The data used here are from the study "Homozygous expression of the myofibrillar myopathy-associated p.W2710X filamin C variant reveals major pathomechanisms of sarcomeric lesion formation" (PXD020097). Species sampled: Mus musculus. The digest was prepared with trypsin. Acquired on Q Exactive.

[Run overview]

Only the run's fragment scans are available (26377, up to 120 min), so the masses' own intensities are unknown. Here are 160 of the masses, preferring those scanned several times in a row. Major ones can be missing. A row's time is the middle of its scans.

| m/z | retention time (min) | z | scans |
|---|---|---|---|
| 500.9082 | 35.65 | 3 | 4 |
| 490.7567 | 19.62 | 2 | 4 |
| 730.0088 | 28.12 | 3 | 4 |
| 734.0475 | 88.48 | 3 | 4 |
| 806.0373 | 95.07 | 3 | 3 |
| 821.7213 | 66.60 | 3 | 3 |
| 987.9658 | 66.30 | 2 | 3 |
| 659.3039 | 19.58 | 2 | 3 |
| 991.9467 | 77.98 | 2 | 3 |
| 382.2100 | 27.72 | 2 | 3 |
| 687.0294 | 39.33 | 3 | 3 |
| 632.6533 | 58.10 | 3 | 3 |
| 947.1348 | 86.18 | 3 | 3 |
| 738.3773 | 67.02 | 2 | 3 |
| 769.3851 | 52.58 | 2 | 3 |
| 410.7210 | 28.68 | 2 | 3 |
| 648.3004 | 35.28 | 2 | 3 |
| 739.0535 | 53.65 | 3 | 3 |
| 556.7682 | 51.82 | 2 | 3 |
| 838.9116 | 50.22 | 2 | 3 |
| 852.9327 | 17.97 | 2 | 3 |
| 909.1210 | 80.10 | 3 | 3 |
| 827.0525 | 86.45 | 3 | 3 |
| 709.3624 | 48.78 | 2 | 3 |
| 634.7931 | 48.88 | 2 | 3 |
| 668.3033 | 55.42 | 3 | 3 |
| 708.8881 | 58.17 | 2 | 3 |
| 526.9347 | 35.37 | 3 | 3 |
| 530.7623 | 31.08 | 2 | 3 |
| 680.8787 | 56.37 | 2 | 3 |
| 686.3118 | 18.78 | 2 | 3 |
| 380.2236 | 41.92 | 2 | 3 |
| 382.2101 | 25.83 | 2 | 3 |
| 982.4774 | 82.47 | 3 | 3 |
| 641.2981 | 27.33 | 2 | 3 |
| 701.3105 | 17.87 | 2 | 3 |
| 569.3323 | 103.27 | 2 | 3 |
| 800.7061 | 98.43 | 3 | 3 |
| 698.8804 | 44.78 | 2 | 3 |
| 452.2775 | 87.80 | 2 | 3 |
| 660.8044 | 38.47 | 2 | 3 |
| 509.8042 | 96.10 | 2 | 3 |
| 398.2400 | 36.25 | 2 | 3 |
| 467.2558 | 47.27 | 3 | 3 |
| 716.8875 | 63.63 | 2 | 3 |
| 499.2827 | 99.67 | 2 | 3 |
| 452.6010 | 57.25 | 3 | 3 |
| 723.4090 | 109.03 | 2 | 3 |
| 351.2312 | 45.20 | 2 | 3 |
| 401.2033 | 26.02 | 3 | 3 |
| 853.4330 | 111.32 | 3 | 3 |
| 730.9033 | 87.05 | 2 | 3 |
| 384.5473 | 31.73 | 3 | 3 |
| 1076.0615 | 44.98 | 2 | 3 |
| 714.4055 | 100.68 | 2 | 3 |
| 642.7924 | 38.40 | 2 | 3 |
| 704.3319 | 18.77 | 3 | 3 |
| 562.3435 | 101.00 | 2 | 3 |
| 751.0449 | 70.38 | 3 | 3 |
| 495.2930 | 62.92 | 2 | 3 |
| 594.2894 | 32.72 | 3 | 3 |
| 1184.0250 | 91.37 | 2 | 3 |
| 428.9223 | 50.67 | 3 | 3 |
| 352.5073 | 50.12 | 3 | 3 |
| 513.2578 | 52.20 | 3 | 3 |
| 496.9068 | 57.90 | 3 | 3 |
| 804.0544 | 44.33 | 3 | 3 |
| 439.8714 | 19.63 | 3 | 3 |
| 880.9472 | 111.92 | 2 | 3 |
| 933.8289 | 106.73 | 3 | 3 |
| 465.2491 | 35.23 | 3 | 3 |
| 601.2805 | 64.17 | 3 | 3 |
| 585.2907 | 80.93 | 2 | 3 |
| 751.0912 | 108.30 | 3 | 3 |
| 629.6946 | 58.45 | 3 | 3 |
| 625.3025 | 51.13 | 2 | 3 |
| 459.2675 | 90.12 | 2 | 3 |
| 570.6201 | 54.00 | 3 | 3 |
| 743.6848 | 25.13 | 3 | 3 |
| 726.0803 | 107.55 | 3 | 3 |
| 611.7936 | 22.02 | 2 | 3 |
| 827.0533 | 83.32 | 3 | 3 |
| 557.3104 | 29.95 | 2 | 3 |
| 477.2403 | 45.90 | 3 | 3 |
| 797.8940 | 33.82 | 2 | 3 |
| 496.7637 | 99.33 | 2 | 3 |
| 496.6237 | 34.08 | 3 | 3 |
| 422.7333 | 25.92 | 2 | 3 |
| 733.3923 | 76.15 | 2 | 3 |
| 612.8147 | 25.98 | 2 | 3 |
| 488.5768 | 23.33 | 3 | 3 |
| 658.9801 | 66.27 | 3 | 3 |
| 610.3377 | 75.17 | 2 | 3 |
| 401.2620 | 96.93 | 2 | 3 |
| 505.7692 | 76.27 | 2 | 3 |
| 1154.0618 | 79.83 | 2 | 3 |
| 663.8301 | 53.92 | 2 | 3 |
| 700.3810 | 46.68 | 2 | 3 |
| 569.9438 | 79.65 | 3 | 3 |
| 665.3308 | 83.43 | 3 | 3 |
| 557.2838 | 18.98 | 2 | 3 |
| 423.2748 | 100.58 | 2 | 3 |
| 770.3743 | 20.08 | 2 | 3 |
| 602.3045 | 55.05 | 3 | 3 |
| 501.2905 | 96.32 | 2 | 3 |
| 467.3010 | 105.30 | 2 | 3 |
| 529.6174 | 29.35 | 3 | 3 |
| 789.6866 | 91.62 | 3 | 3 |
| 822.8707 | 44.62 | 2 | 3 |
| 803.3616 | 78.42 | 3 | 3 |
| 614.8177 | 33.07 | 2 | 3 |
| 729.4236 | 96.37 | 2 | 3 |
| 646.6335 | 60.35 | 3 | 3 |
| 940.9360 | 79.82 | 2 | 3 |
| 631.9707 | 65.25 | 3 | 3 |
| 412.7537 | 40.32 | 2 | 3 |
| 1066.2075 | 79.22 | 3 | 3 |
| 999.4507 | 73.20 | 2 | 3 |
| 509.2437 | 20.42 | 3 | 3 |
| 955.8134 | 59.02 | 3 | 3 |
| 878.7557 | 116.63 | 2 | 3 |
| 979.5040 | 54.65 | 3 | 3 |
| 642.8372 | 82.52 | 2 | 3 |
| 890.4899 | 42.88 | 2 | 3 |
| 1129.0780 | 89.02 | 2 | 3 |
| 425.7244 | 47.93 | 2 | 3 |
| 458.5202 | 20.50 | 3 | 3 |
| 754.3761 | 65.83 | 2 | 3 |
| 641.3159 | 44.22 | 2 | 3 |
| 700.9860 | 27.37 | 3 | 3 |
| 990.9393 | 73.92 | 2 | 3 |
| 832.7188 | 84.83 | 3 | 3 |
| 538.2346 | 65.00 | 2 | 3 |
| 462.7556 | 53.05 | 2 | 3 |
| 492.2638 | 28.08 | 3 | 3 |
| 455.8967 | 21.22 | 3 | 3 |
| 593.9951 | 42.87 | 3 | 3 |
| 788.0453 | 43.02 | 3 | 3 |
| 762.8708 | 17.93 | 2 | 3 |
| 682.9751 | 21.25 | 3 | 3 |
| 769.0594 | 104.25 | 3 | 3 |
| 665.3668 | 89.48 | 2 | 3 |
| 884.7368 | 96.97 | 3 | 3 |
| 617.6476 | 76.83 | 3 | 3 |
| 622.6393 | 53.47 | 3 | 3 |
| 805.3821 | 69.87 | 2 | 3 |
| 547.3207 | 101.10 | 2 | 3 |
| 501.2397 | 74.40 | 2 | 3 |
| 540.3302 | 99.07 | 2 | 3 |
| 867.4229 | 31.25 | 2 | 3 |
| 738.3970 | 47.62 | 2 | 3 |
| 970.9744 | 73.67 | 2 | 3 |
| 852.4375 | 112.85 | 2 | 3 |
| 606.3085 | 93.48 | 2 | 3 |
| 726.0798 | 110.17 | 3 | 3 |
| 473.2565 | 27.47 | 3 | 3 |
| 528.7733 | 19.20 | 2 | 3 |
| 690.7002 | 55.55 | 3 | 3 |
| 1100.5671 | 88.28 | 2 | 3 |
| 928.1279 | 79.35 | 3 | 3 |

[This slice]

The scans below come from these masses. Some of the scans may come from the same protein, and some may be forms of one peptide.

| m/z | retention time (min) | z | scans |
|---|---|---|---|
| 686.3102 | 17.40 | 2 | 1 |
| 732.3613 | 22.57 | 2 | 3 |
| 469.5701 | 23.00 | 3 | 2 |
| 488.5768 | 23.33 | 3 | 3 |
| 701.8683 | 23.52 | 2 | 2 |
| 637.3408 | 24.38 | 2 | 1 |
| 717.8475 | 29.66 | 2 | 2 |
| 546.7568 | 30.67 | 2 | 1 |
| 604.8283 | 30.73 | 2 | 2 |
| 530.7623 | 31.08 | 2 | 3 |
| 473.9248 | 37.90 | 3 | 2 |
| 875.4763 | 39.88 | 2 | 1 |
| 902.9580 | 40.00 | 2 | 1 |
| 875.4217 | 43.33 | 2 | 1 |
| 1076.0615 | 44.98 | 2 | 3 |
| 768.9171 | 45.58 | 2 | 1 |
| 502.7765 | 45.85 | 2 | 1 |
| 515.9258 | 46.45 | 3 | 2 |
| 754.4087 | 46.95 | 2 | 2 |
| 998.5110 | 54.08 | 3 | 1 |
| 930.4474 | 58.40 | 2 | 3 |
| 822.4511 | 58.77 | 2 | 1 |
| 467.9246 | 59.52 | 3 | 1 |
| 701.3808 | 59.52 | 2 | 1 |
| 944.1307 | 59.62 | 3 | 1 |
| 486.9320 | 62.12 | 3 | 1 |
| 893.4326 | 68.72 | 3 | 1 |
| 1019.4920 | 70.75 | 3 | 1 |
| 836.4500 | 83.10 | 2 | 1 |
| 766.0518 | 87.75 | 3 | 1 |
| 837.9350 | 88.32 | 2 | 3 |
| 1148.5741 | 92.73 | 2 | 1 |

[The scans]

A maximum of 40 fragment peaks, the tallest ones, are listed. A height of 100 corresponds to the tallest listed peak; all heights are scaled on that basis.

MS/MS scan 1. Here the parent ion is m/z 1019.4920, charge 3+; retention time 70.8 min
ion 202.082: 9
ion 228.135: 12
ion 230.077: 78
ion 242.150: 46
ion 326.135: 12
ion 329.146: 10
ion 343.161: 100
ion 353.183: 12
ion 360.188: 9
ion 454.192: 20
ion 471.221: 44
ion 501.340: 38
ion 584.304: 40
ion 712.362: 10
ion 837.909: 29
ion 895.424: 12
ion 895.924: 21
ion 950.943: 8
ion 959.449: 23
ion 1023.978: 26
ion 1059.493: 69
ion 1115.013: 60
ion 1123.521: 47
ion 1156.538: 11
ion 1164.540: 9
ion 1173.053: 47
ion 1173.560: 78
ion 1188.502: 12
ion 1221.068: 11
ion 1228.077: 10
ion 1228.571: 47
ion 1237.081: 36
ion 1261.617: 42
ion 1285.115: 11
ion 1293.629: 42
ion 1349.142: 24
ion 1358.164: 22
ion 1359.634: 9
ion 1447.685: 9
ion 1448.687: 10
Matched peaks:
a2+ 202.08
int. QV 228.14
b2+ 230.08
int. LQ 242.15
b3-NH3+ 326.14
int. QAE 329.15
b3+ 343.16
b4-NH3+ 454.19
b4+ 471.22
y4+ 501.34
b5+ 584.30
b6+ 712.36
y14++ 837.91
y15++ 895.42
y15++ 13C 895.92
y16-NH3++ 950.94
y16++ 959.45
y17++ 1023.98
y18++ 1059.49
y19-NH3++ 1115.01
y19++ 1123.52
y20-NH3++ 1164.54
y20++ 1173.05
y9-NH3+ 1173.56
y21-H2O++ 1228.08
y21-NH3++ 1228.57
y21++ 1237.08
y10+ 1261.62
y22-NH3++ 1285.12
y22++ 1293.63
y23-NH3++ 1349.14
y12+ 1447.69
y12+ 13C 1448.69
ID: NDLQLQVQAEQDNLADAEERC(+57.02)DQLIK (prob. 0.99)

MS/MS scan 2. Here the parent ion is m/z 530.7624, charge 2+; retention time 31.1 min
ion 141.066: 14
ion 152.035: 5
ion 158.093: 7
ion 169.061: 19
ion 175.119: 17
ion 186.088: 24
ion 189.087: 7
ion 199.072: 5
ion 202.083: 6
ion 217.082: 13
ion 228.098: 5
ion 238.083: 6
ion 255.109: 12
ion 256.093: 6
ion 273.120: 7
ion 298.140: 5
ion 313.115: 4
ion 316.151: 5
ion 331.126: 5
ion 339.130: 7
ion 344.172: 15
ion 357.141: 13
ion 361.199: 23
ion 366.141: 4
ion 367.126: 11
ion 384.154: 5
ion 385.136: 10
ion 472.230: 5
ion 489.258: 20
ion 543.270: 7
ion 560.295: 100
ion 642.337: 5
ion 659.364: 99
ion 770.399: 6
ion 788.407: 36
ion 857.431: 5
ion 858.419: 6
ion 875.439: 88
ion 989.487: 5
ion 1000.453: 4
Matched peaks:
a2+ 158.09
b2-NH3+ 169.06
y1+ 175.12
b2+ 186.09
int. SE-CO 189.09
int. SE-H2O 199.07
int. NS 202.08
int. SE 217.08
b3-H2O+ 255.11
b3-NH3+ 256.09
b3+ 273.12
int. SEV-H2O 298.14
int. NSE-H2O 313.12
int. SEV 316.15
int. NSE 331.13
y2-NH3+ 344.17
y2+ 361.20
b4-H2O+ 384.15
b4-NH3+ 385.14
y3-NH3+ 472.23
y3+ 489.26
y4-NH3+ 543.27
y4+ 560.30
y5-NH3+ 642.34
y5+ 659.36
y6-H2O+ 770.40
y6+ 788.41
y7-H2O+ 857.43
y7-NH3+ 858.42
y7+ 875.44
y8+ 989.49
ID: ANSEVAQWR (prob. 0.99)

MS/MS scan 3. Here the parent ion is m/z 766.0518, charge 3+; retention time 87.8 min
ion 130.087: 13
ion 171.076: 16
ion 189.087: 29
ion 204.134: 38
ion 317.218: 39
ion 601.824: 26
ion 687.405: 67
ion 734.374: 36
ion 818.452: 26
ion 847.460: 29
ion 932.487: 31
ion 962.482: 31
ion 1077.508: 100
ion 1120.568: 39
Matched peaks: no ion series assigned
ID: none found

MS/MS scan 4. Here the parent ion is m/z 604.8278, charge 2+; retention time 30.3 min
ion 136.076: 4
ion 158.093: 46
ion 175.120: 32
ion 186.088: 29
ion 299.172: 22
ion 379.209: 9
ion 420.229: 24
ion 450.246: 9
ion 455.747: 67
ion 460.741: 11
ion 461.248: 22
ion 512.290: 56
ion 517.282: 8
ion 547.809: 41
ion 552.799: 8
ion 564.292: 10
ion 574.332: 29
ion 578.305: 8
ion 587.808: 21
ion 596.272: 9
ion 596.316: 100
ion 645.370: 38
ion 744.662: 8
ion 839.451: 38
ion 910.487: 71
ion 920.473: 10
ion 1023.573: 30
Matched peaks:
a2+ 158.09
y1+ 175.12
b2+ 186.09
b3+ 299.17
int. LAH(+57.02) 379.21
y7++ 420.23
int. ALAH(+57.02) 450.25
y8++ 455.75
y4+ 461.25
y9++ 512.29
y10++ 547.81
b5+ 564.29
y5+ 574.33
p-NH3++ 596.32
y6+ 645.37
y7+ 839.45
y8+ 910.49
y9+ 1023.57
ID: NALAH(+57.02)ALQSAR (prob. 0.90)

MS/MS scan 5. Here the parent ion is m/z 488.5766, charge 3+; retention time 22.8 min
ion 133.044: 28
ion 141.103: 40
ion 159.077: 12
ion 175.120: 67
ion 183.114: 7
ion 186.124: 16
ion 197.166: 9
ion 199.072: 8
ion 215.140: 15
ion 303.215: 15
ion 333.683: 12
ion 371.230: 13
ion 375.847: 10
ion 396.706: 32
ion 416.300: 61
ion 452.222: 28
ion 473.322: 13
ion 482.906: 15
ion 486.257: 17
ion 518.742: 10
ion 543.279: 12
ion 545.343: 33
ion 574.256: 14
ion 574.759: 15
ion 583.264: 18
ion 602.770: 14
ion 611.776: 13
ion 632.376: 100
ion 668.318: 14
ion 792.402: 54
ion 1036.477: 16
Matched peaks:
imm(C(cam)) 133.04
b2-H2O++ 141.10
y1+ 175.12
b1+ 186.12
y2+ 303.22
int. ELK 371.23
y6++ 396.71
y3+ 416.30
y7-H2O++ 452.22
p-NH3+++ 482.91
y8++ 518.74
b4+ 543.28
y4+ 545.34
y9-H2O++ 574.26
y9-H2O++ 13C 574.76
y9++ 583.26
y5+ 632.38
y6+ 792.40
y8+ 1036.48
ID: (+57.02)-KLEDEC(+57.02)SELKR (prob. 0.75); else other (prob. 0.25)

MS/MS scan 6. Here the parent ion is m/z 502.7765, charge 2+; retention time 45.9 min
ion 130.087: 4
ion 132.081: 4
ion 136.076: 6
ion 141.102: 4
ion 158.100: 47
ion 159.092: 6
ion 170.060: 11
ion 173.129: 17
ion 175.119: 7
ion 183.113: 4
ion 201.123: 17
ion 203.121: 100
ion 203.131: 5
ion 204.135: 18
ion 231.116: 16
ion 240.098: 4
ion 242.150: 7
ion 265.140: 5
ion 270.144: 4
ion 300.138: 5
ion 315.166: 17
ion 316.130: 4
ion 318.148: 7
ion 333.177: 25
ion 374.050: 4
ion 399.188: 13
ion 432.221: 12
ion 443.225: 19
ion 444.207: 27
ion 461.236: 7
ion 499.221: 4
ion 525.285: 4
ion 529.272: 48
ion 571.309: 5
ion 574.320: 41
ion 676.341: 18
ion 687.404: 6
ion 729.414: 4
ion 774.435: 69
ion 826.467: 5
Matched peaks:
int. SL-CO 173.13
int. SL-H2O 183.11
int. SL 201.12
a2+ 203.12
y1+ 204.14
b2+ 231.12
int. LQ 242.15
b3-H2O+ 300.14
y2-H2O+ 315.17
b3+ 318.15
y2+ 333.18
y3-H2O+ 443.23
y3-NH3+ 444.21
y3+ 461.24
y4+ 574.32
y5+ 687.40
y6+ 774.44
ID: MVSLLQEK(+57.02) (prob. 0.45); else MVSLLQE(+57.02)K (prob. 0.30); else other (prob. 0.25)
Positional isomers that this scan does not fully resolve.

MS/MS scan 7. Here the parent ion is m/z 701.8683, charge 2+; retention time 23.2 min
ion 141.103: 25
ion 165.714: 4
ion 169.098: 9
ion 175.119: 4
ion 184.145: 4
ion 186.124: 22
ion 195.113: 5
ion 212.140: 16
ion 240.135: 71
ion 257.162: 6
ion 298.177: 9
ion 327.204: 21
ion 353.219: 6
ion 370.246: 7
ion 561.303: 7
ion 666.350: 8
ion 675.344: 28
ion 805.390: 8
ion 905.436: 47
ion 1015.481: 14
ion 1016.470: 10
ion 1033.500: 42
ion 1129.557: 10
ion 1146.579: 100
Matched peaks:
y1+ 175.12
b2-NH3+ 240.14
b2+ 257.16
b3-NH3+ 353.22
b3+ 370.25
y5+ 561.30
y6+ 675.34
y8+ 905.44
y9-H2O+ 1015.48
y9-NH3+ 1016.47
y9+ 1033.50
y10-NH3+ 1129.56
y10+ 1146.58
ID: (+57.02)-AKLQTENGELSR (prob. 0.45); else AK(+57.02)LQTENGELSR (prob. 0.40)
Positional isomers that this scan does not fully resolve.

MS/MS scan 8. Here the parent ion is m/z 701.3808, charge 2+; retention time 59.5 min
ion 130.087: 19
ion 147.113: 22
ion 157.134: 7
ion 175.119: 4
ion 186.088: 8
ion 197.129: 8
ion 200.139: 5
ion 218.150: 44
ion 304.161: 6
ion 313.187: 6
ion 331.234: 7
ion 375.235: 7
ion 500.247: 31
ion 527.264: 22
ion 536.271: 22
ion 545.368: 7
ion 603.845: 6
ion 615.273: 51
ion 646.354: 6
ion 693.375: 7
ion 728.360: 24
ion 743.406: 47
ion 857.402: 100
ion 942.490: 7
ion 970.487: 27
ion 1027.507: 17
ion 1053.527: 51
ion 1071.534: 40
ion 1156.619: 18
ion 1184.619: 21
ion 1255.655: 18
Matched peaks:
y1-NH3+ 130.09
y1+ 147.11
y2-H2O+ 200.14
y2+ 218.15
y3+ 331.23
b4+ 500.25
b9-H2O++ 527.26
b9++ 536.27
y5+ 545.37
b5+ 615.27
b6+ 728.36
b7+ 857.40
a8+ 942.49
b8+ 970.49
b9-H2O+ 1053.53
b9+ 1071.53
a10+ 1156.62
b10+ 1184.62
b11+ 1255.66
ID: RDIDDLELTLAK (prob. 0.99)

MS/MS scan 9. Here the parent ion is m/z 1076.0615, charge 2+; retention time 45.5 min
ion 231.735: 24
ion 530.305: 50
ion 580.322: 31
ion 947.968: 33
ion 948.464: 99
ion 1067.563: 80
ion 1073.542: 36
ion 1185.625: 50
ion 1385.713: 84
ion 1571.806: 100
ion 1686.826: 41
Matched peaks:
y4+ 530.31
b5+ 580.32
y17++ 947.97
y10+ 1185.63
y12+ 1385.71
y14+ 1571.81
y15+ 1686.83
ID: KKHADSVAELGEQIDNLQR (prob. 0.90)

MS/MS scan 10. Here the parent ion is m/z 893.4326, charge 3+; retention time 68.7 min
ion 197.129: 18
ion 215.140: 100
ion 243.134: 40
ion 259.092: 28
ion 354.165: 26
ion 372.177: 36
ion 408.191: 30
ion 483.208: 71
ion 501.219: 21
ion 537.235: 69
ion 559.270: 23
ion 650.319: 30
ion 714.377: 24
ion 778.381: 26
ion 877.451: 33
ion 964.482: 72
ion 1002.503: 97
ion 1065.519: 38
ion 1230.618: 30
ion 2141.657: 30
Matched peaks:
a2+ 215.14
b2+ 243.13
int. EE 259.09
b3-H2O+ 354.17
b3+ 372.18
y3+ 408.19
b4-H2O+ 483.21
b4+ 501.22
y4+ 537.24
y5+ 650.32
y6-CH4SO+ 714.38
y6+ 778.38
y7+ 877.45
y8+ 964.48
y9+ 1065.52
ID: ELEEISERLEEAGGATSVQIEM(+15.99)NK (prob. 0.90)

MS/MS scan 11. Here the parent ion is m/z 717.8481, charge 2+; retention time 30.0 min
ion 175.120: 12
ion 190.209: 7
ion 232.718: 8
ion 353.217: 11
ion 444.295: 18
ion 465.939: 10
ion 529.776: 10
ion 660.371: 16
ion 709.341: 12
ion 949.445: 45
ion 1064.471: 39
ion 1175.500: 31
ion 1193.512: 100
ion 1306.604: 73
Matched peaks:
y1+ 175.12
b3-H2O+ 353.22
y3+ 444.30
y5+ 660.37
p-NH3++ 709.34
y7+ 949.45
y8+ 1064.47
y9-H2O+ 1175.50
y9+ 1193.51
y10+ 1306.60
ID: KLEDEC(+57.02)SELK(+27.99)R (prob. 0.85); else other (prob. 0.15)

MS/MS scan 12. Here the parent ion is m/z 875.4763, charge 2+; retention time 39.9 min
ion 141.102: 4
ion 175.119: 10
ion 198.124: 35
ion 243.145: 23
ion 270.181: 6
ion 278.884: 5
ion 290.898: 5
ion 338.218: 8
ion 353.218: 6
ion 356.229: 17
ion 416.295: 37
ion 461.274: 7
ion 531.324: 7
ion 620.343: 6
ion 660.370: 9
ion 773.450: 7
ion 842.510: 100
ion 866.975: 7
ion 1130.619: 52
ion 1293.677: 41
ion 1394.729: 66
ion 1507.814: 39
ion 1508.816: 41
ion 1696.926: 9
Matched peaks:
y1+ 175.12
b2+ 243.15
b3-H2O+ 338.22
b3+ 356.23
y3+ 416.30
y4+ 531.32
b5+ 620.34
y5+ 660.37
y6+ 773.45
p-NH3++ 866.98
y9+ 1130.62
y10+ 1293.68
y11+ 1394.73
y12+ 1507.81
y12+ 13C 1508.82
ID: (+57.02)-GKLTYTQQLEDLKR (prob. 0.70); else other (prob. 0.30)

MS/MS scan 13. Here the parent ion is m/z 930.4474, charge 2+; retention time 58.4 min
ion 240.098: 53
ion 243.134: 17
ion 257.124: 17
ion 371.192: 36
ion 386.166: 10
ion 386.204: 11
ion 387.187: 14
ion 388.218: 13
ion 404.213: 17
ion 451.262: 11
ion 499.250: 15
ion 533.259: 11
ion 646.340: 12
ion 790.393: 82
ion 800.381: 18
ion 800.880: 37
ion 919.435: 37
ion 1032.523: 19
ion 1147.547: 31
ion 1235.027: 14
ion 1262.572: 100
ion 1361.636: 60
Matched peaks:
b2+ 243.13
int. QQ 257.12
b3+ 371.19
int. EQQ 386.17
y3-H2O+ 386.20
y3-NH3+ 387.19
y3+ 404.21
b4+ 499.25
y4+ 533.26
y5+ 646.34
y7+ 790.39
y14-H2O++ 800.38
y8+ 919.44
y9+ 1032.52
y10+ 1147.55
y11+ 1262.57
y12+ 1361.64
ID: LEQQVDDLEGSLEQEK (prob. 0.99)

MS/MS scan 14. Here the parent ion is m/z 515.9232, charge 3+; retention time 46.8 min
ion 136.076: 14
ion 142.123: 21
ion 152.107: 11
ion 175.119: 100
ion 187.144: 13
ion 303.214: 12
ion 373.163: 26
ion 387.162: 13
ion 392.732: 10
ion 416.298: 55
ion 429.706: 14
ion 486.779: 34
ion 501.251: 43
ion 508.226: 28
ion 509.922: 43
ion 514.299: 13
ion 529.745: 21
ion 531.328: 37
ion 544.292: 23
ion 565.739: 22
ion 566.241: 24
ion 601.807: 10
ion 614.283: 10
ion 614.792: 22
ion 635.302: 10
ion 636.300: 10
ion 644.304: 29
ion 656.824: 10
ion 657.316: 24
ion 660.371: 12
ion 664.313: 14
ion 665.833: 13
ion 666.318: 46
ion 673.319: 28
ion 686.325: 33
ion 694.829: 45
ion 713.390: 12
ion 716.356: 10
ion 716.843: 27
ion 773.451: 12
Matched peaks: no ion series assigned
ID: no reliable match

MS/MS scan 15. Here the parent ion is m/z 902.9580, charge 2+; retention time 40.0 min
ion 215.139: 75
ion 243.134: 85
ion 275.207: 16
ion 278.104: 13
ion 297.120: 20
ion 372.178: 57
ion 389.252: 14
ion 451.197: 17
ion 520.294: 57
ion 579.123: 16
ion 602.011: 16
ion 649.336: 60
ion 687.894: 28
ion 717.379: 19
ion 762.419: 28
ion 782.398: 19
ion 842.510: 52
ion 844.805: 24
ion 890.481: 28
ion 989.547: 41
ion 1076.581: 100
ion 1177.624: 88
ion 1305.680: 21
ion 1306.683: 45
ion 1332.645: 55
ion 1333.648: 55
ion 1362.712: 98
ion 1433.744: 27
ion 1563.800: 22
Matched peaks:
a2+ 215.14
b2+ 243.13
y2+ 275.21
b3+ 372.18
y3+ 389.25
y4+ 520.29
y5+ 649.34
y14++ 717.38
y6+ 762.42
y7+ 890.48
y8+ 989.55
y9+ 1076.58
y10+ 1177.62
y12+ 1305.68
y13+ 1362.71
y14+ 1433.74
ID: LEEAGGATSVQIEMNKK (prob. 0.99)

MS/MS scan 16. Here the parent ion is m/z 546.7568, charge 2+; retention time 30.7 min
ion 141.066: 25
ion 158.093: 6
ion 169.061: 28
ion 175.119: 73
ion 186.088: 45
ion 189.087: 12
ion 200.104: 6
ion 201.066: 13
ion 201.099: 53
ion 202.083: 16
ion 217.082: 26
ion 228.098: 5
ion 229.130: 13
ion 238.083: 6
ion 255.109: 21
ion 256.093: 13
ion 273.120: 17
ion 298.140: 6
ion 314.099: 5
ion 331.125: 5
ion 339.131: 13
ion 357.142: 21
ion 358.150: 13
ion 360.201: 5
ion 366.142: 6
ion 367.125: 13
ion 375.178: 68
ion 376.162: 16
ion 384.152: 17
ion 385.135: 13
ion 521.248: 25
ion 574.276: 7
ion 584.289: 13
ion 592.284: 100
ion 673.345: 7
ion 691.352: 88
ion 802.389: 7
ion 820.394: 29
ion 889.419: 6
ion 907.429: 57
Compared with scan 2, this peptide measures about 31.99 Da heavier. Shared peaks include scan 2's b2+, b3+ and y1+. Shifted by that mass: that scan's y3+ to 521.25, y4+ to 592.28, y5+ to 691.35, y6+ to 820.39, y7+ to 907.43.
Matched peaks:
a2+ 158.09
b2-NH3+ 169.06
y1+ 175.12
b2+ 186.09
int. SE-CO 189.09
int. AQ 200.10
int. NS 202.08
int. SE 217.08
b3-H2O+ 255.11
b3-NH3+ 256.09
b3+ 273.12
int. NSE 331.13
y2-H2O+ 375.18
y2-NH3+ 376.16
b4-H2O+ 384.15
b4-NH3+ 385.14
y3+ 521.25
y4-H2O+ 574.28
y4+ 592.28
y5+ 691.35
y6-H2O+ 802.39
y6+ 820.39
y7-H2O+ 889.42
y7+ 907.43
ID: ANSEVAQW(+31.99)R (prob. 0.90)

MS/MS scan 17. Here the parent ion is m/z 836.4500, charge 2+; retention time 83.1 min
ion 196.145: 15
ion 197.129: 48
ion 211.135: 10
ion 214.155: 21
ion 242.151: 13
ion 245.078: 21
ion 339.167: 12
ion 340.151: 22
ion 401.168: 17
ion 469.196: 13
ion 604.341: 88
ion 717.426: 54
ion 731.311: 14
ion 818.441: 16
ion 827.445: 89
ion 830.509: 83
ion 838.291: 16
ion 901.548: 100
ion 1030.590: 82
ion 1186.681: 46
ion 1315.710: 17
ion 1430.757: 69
Matched peaks:
a2+ 214.16
b2+ 242.15
int. DE 245.08
b3-H2O+ 339.17
b3-NH3+ 340.15
int. DEK(+27.99) 401.17
b4-NH3+ 469.20
y5+ 604.34
y6+ 717.43
p-H2O++ 827.45
y7+ 830.51
y8+ 901.55
y9+ 1030.59
y10+ 1186.68
y12+ 1430.76
ID: QLDEK(+27.99)EALISQLTR (prob. 0.90)

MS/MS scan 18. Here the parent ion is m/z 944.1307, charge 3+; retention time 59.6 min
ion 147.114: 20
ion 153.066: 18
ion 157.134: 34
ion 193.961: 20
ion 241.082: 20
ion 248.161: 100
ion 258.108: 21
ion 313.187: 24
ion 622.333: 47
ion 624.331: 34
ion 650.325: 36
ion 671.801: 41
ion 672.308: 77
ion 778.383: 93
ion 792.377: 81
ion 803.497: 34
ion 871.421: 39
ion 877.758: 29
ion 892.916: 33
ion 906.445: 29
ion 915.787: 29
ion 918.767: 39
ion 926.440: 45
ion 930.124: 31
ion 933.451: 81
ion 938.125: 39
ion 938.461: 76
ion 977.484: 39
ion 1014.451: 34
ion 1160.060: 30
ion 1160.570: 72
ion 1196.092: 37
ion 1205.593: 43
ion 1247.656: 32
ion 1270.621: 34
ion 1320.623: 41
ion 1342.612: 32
Matched peaks:
y1+ 147.11
a2+ 157.13
y2+ 248.16
int. QE 258.11
b3+ 313.19
a6+ 622.33
y11++ 624.33
b6+ 650.33
b12++ 671.80
b7+ 778.38
b14++ 792.38
y7+ 803.50
b8+ 906.45
p-H2O+++ 938.13
p-NH3+++ 938.46
b9+ 977.48
b18++ 1014.45
b11+ 1205.59
y11+ 1247.66
b12+ 1342.61
ID: ALQEAHQQALDDLQAEEDKVNTLTK + a sodium ion in place of a proton (+21.982 Da) (site open) (prob. 0.40); else other (prob. 0.60)

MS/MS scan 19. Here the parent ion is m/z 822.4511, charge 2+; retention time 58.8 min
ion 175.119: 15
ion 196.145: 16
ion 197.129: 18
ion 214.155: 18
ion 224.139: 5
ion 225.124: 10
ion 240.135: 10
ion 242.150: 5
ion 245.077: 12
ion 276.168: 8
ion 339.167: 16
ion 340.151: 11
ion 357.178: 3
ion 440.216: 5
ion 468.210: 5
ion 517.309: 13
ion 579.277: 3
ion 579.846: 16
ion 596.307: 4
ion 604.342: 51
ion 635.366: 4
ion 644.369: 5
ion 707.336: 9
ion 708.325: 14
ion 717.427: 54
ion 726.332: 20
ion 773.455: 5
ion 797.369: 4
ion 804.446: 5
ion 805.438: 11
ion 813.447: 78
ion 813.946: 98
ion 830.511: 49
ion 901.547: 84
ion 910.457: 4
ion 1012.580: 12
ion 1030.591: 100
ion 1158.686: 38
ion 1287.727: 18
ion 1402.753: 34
Against scan 17, the neutral mass is about 28.00 Da lighter. Recurring here: that scan's b2+, y5+, y6+, y7+, y8+ and y9+. Moved by the same mass: scan 17's y10+ to 1158.69, y12+ to 1402.75.
Matched peaks:
y1+ 175.12
a2+ 214.16
b2-H2O+ 224.14
b2-NH3+ 225.12
b2+ 242.15
int. DE 245.08
y2+ 276.17
b3-H2O+ 339.17
b3-NH3+ 340.15
b3+ 357.18
b4-H2O+ 468.21
y4+ 517.31
y10++ 579.85
b5-H2O+ 596.31
y5+ 604.34
y11-H2O++ 635.37
y11++ 644.37
y6+ 717.43
b6-NH3+ 726.33
b7-NH3+ 797.37
p-H2O++ 813.45
p-NH3++ 813.95
y7+ 830.51
y8+ 901.55
b8-NH3+ 910.46
y9-H2O+ 1012.58
y9+ 1030.59
y10+ 1158.69
y11+ 1287.73
y12+ 1402.75
ID: QLDEKEALISQLTR (prob. 0.99)

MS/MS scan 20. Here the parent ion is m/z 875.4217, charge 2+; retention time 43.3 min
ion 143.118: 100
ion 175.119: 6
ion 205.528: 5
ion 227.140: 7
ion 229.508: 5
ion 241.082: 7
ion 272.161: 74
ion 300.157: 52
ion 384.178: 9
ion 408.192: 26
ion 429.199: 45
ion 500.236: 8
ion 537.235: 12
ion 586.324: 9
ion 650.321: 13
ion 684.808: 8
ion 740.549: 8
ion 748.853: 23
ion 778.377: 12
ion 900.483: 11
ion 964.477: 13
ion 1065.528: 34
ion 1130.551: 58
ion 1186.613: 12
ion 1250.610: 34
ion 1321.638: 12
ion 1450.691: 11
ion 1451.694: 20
Compared with scan 10, this peptide measures about 928.45 Da lighter. Recurring here: scan 10's y3+, y4+, y5+, y6+, y8+ and y9+.
Matched peaks:
a1+ 143.12
a2+ 272.16
b2+ 300.16
y3+ 408.19
b3+ 429.20
b4+ 500.24
y4+ 537.24
y5-CH4SO+ 586.32
y5+ 650.32
y6+ 778.38
y8-CH4SO+ 900.48
y8+ 964.48
y9+ 1065.53
y12-CH4SO+ 1186.61
y12+ 1250.61
y13+ 1321.64
y14+ 1450.69
ID: (+57.02)-LEEAGGATSVQIEM(+15.99)NK (prob. 0.65); else LE(+57.02)EAGGATSVQIEM(+15.99)NK (prob. 0.05); else other (prob. 0.30)
Positional isomers that this scan does not fully resolve.

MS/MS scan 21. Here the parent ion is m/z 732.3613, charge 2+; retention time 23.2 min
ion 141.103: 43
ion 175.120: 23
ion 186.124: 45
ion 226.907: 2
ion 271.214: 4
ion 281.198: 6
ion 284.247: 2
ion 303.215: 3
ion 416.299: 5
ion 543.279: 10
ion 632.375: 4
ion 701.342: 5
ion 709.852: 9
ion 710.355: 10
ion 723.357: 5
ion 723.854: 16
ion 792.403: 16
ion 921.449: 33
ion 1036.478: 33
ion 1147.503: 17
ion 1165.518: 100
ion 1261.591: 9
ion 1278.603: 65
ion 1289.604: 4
Matched peaks:
y1+ 175.12
b1+ 186.12
a2+ 271.21
b2-H2O+ 281.20
y2+ 303.22
y3+ 416.30
b4+ 543.28
y5+ 632.38
p-H2O++ 723.36
p-NH3++ 723.85
y6+ 792.40
y7+ 921.45
y8+ 1036.48
y9-H2O+ 1147.50
y9+ 1165.52
y10+ 1278.60
b10+ 1289.60
ID: (+57.02)-KLEDEC(+57.02)SELKR (prob. 0.85); else other (prob. 0.15)

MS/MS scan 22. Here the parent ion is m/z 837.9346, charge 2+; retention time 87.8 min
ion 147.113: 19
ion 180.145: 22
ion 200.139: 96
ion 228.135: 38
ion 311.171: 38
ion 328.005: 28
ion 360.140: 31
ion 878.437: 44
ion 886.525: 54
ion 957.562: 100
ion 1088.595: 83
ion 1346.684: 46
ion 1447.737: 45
Matched peaks:
y1+ 147.11
a2+ 200.14
b2+ 228.14
b3-H2O+ 311.17
int. TEE 360.14
y8+ 886.53
y9+ 957.56
y10+ 1088.60
y12+ 1346.68
y13+ 1447.74
ID: NLTEEMAGLDEIIVK (prob. 0.90)

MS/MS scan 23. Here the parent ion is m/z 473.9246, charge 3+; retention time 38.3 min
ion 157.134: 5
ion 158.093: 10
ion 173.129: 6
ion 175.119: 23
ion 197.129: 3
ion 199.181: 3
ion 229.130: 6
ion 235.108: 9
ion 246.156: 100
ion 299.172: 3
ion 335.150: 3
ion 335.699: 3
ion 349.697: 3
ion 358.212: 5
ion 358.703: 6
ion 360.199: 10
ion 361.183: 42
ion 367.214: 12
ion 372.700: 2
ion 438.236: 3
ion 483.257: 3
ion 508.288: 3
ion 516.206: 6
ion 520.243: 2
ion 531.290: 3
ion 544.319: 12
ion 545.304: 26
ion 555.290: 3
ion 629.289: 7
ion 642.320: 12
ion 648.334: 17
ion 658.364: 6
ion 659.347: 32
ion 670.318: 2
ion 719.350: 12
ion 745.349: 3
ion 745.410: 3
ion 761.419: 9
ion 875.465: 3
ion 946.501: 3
Matched peaks:
y1-NH3+ 158.09
y1+ 175.12
y2-NH3+ 229.13
y2+ 246.16
int. LNA 299.17
y3+ 361.18
b6-NH3++ 372.70
b7++ 438.24
int. KDFE 520.24
y5+ 545.30
y6-NH3+ 642.32
b5+ 648.33
y6+ 659.35
b6+ 761.42
b7+ 875.47
b8+ 946.50
ID: KKDFELNALN(+0.98)AR (prob. 0.99)

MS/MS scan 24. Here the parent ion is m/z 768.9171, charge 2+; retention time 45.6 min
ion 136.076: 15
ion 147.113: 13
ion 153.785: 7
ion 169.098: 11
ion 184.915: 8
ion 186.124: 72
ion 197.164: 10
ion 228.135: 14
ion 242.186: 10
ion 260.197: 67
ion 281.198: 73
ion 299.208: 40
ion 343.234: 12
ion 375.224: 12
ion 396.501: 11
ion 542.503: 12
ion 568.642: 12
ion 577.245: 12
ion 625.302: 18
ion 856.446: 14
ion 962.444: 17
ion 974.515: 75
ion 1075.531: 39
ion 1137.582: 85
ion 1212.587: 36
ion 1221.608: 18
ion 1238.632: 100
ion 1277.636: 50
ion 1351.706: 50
Matched peaks:
imm(Y) 136.08
y1+ 147.11
b2-NH3+ 169.10
b2+ 186.12
y2-H2O+ 242.19
y2+ 260.20
b3-H2O+ 281.20
b3+ 299.21
int. KLT 343.23
y3+ 375.22
y7-NH3+ 856.45
y8+ 974.52
y9+ 1137.58
y10-NH3+ 1221.61
y10+ 1238.63
b11+ 1277.64
y11+ 1351.71
ID: GKLTYTQQLEDLK (prob. 0.99)

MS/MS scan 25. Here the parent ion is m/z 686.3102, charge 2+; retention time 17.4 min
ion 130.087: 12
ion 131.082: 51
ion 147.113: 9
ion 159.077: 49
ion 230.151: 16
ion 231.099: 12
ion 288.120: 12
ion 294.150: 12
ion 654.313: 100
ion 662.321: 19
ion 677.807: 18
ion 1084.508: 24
Matched peaks:
y1-NH3+ 130.09
a2+ 131.08
y1+ 147.11
b2+ 159.08
y2-CH4SO+ 230.15
int. ET 231.10
b3+ 288.12
y2+ 294.15
p-CH4SO++ 654.31
y6-CH4SO+ 662.32
y9+ 1084.51
ID: SAETEKEMATM(+15.99)K (prob. 0.65); else SAETEKEM(+15.99)ATMK (prob. 0.25)
Positional isomers that this scan does not fully resolve.

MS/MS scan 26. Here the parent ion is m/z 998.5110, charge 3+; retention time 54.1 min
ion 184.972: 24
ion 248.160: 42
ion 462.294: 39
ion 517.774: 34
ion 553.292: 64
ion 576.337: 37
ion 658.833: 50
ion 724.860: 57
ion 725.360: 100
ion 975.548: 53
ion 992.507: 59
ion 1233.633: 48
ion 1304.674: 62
Matched peaks:
y2+ 248.16
y4+ 462.29
b9++ 517.77
b10++ 553.29
y5+ 576.34
b12-NH3++ 658.83
b13++ 724.86
b13++ 13C 725.36
y8+ 975.55
p-H2O+++ 992.51
y10+ 1233.63
y11+ 1304.67
ID: KALQEAHQQALDDLQAEEDK(+57.02)VNTLTK (prob. 0.20); else KALQEAHQQALDDLQAEED(+57.02)KVNTLTK (prob. 0.10); else other (prob. 0.70)
Positional isomers that this scan does not fully resolve.

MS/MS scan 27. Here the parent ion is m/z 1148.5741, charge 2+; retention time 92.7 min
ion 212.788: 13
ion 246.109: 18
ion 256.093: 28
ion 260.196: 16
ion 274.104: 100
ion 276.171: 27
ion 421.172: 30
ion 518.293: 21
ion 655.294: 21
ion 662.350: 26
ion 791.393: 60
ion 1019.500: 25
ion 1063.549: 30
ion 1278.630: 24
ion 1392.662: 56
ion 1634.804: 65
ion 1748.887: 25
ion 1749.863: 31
Matched peaks:
a2+ 246.11
b2-H2O+ 256.09
y2+ 260.20
b2+ 274.10
int. FK 276.17
b3+ 421.17
int. EFKL 518.29
b5+ 662.35
b6+ 791.39
b8+ 1019.50
y9+ 1063.55
y12+ 1392.66
y14+ 1634.80
ID: (+57.02)-SEFKLELDDVTSNMEQIIK (prob. 0.40); else other (prob. 0.60)

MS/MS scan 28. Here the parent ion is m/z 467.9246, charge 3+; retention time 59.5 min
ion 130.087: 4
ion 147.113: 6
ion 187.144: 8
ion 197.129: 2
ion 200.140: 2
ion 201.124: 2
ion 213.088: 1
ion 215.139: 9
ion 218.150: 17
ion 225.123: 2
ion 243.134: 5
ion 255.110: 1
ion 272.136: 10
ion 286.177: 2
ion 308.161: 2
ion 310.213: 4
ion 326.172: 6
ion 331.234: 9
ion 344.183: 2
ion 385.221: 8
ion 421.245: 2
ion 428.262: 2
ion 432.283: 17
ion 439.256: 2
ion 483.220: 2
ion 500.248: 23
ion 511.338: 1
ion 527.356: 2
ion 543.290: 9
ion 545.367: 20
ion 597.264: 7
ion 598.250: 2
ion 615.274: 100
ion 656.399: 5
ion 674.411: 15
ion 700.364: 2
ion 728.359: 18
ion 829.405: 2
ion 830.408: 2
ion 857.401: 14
The same neutral mass as scan 8, at another charge and at about the same time. Shared peaks include that scan's b4+, b5+, b6+, b7+, y1+, y2+, y3+ and y5+.
Matched peaks:
y1-NH3+ 130.09
y1+ 147.11
int. LT-CO 187.14
int. LT-H2O 197.13
y2-H2O+ 200.14
y2-NH3+ 201.12
int. LT 215.14
y2+ 218.15
int. LE-H2O 225.12
int. LE 243.13
b2-NH3+ 255.11
b2+ 272.14
int. TLA 286.18
int. ELT-H2O 326.17
y3+ 331.23
int. ELT 344.18
b3+ 385.22
y4+ 432.28
b4-NH3+ 483.22
b4+ 500.25
y5-H2O+ 527.36
y5+ 545.37
b5-H2O+ 597.26
b5-NH3+ 598.25
b5+ 615.27
y6-H2O+ 656.40
y6+ 674.41
a6+ 700.36
b6+ 728.36
a7+ 829.41
b7+ 857.40
ID: RDIDDLELTLAK (prob. 0.99)

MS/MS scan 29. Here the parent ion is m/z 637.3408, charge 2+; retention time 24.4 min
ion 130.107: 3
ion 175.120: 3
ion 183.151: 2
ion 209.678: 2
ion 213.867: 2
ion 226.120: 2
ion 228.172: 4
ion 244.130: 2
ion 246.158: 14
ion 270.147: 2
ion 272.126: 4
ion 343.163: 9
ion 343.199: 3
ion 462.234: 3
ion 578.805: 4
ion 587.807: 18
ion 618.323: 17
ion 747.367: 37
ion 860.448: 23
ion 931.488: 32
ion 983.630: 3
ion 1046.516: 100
Matched peaks:
y1+ 175.12
b2+ 228.17
int. KD 244.13
y2+ 246.16
b3+ 343.20
y4+ 462.23
y10-H2O++ 578.81
y10++ 587.81
y5+ 618.32
y6+ 747.37
y7+ 860.45
y8+ 931.49
y9+ 1046.52
ID: VKDALEK(+27.99)SEAR (prob. 0.90)

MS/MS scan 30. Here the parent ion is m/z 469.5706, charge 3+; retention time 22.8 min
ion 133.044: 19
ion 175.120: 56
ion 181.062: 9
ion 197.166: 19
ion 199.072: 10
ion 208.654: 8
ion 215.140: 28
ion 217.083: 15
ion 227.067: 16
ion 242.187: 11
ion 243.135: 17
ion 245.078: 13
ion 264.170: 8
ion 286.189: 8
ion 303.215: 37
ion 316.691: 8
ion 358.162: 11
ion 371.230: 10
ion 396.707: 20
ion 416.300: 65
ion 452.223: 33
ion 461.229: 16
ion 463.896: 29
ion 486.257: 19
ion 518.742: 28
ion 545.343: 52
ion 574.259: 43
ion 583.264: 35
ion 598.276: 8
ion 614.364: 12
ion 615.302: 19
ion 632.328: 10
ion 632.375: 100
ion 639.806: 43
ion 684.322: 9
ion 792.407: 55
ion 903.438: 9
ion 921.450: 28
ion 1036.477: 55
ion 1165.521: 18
Compared with scan 21, this peptide measures about 57.02 Da lighter. Recurring here: that scan's y1+, y2+, y3+, y5+, y6+, y7+, y8+ and y9+. Shifted by that mass: that scan's b4+ to 486.26.
Matched peaks:
imm(C(cam)) 133.04
y1+ 175.12
int. SE-H2O 199.07
y3++ 208.65
int. LE-CO 215.14
int. SE 217.08
int. ED-H2O 227.07
b2+ 242.19
int. LE 243.14
int. ED 245.08
y4-H2O++ 264.17
y2-NH3+ 286.19
y2+ 303.22
y5++ 316.69
int. LED 358.16
b3+ 371.23
y6++ 396.71
y3+ 416.30
y7-H2O++ 452.22
y7++ 461.23
p-NH3+++ 463.90
b4+ 486.26
y8++ 518.74
y4+ 545.34
y9-H2O++ 574.26
y9++ 583.26
b5-NH3+ 598.28
y5-H2O+ 614.36
b5+ 615.30
y5+ 632.38
y10++ 639.81
y6+ 792.41
y7-H2O+ 903.44
y7+ 921.45
y8+ 1036.48
y9+ 1165.52
ID: KLEDEC(+57.02)SELKR (prob. 0.99)

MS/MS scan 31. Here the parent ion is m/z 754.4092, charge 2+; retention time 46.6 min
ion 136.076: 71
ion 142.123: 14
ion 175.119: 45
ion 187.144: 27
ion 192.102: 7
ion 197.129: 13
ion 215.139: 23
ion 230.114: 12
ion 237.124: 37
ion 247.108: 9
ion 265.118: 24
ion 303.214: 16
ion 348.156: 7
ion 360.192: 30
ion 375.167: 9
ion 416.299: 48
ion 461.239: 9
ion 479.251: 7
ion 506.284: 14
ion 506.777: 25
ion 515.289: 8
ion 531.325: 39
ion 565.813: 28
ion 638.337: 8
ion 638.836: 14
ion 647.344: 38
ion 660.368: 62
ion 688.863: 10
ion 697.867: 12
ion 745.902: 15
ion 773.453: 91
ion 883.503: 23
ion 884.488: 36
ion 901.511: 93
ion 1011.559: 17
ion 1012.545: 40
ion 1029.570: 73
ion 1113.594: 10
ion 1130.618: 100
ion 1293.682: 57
Matched peaks:
imm(Y) 136.08
y1+ 175.12
a2+ 187.14
b2-H2O+ 197.13
b2+ 215.14
int. TQ 230.11
int. TY-CO 237.12
int. TY-H2O 247.11
int. TY 265.12
y2+ 303.21
b3-H2O+ 360.19
y3+ 416.30
b4-H2O+ 461.24
b4+ 479.25
y8-H2O++ 506.28
y8-NH3++ 506.78
y8++ 515.29
y4+ 531.33
y9++ 565.81
y10-H2O++ 638.34
y10-NH3++ 638.84
y10++ 647.34
y5+ 660.37
y11-H2O++ 688.86
y11++ 697.87
p-NH3++ 745.90
y6+ 773.45
y7-H2O+ 883.50
y7-NH3+ 884.49
y7+ 901.51
y8-H2O+ 1011.56
y8-NH3+ 1012.55
y8+ 1029.57
y9-NH3+ 1113.59
y9+ 1130.62
y10+ 1293.68
ID: LTYTQQLEDLKR (prob. 0.99)

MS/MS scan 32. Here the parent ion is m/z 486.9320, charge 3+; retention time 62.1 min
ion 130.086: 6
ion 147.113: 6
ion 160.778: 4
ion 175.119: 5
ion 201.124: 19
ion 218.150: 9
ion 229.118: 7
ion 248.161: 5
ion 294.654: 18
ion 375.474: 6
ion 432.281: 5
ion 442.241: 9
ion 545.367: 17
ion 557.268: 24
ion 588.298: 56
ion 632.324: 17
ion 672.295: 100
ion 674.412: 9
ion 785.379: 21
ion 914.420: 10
Relative to scan 28, this peptide measures about 57.02 Da heavier. Shared peaks include that scan's y1+, y2+, y4+, y5+ and y6+. Shifted by that mass: that scan's b3+ to 442.24, b4+ to 557.27, b5+ to 672.30, b6+ to 785.38, b7+ to 914.42.
Matched peaks:
y1-NH3+ 130.09
y1+ 147.11
y2-NH3+ 201.12
y2+ 218.15
int. DI 229.12
y4+ 432.28
b3+ 442.24
y5+ 545.37
b4+ 557.27
b5+ 672.30
y6+ 674.41
b6+ 785.38
b7+ 914.42
ID: (+57.02)-RDIDDLELTLAK (prob. 0.65); else other (prob. 0.35)

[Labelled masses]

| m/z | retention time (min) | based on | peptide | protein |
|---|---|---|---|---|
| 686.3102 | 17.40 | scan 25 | SAETEKEMATM(+15.99)K (site uncertain) | Myh7 (or a close relative) |
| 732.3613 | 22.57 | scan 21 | (+57.02)-KLEDEC(+57.02)SELKR | Myh7 |
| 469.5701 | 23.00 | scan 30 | KLEDEC(+57.02)SELKR | Myh7 |
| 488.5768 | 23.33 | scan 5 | (+57.02)-KLEDEC(+57.02)SELKR (uncertain) | Myh7, if the peptide is right |
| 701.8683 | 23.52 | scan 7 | (+57.02)-AKLQTENGELSR (site uncertain) | Myh7 |
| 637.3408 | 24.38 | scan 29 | VKDALEK(+27.99)SEAR | Myh7 (or a close relative) |
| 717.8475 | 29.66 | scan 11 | KLEDEC(+57.02)SELK(+27.99)R | Myh7 |
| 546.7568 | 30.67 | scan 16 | ANSEVAQW(+31.99)R | Myh7 (or a close relative) |
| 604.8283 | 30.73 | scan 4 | NALAH(+57.02)ALQSAR | Myh7 (or a close relative) |
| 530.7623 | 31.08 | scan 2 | ANSEVAQWR | Myh7 (or a close relative) |
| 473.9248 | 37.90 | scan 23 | KKDFELNALN(+0.98)AR | Myh7 |
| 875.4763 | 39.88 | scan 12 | (+57.02)-GKLTYTQQLEDLKR (uncertain) | Myh7, if the peptide is right |
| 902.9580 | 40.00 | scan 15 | LEEAGGATSVQIEMNKK | Myh7 (or a close relative) |
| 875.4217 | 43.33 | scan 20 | (+57.02)-LEEAGGATSVQIEM(+15.99)NK (uncertain) | Myh7 (or a close relative), if the peptide is right |
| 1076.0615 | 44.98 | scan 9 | KKHADSVAELGEQIDNLQR | Myh7 (or a close relative) |
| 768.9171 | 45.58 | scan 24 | GKLTYTQQLEDLK | Myh7 |
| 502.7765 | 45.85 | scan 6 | MVSLLQEK(+57.02) (only a guess) | Myh7 (or a close relative), if the peptide is right |
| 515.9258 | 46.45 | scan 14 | unassigned | - |
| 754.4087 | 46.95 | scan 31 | LTYTQQLEDLKR | Myh7 |
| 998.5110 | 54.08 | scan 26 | KALQEAHQQALDDLQAEEDK(+57.02)VNTLTK (only a guess) | Myh7 (or a close relative), if the peptide is right |
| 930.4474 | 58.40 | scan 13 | LEQQVDDLEGSLEQEK | Myh7 (or a close relative) |
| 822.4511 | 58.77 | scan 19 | QLDEKEALISQLTR | Myh7 |
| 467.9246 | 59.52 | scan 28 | RDIDDLELTLAK | Myh7 |
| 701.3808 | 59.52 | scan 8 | RDIDDLELTLAK | Myh7 |
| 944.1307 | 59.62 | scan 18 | ALQEAHQQALDDLQAEEDKVNTLTK + a sodium ion in place of a proton (+21.982 Da) (site open) (only a guess) | Myh7 (or a close relative), if the peptide is right |
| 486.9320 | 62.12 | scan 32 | (+57.02)-RDIDDLELTLAK (uncertain) | Myh7, if the peptide is right |
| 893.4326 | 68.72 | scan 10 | ELEEISERLEEAGGATSVQIEM(+15.99)NK | Myh7 (or a close relative) |
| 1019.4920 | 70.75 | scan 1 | NDLQLQVQAEQDNLADAEERC(+57.02)DQLIK | Myh7 |
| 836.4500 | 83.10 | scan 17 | QLDEK(+27.99)EALISQLTR | Myh7 |
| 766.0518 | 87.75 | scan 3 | unassigned | - |
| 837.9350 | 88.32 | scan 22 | NLTEEMAGLDEIIVK | Myh7 |
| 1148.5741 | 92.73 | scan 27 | (+57.02)-SEFKLELDDVTSNMEQIIK (only a guess) | Myh7 (or a close relative), if the peptide is right |

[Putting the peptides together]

- Scans 1, 2, 4, 7, 8, 9, 10, 11, 13, 15, 16, 17, 19, 21, 22, 23, 24, 25, 28, 29, 30 and 31: 17 peptides of Myosin-7 (Myh7, Q91Z83). These scans cover residues 842-853, 859-869, 885-910, 942-963, 977-991, 1027-1042, 1082-1093, 1142-1166, 1194-1212, 1278-1317, 1327-1337 and 1364-1372 of its 1935 residues. 8 of the peptides could also come from a close relative. Scans 5, 6, 12, 18, 20, 26, 27 and 32 may belong here too.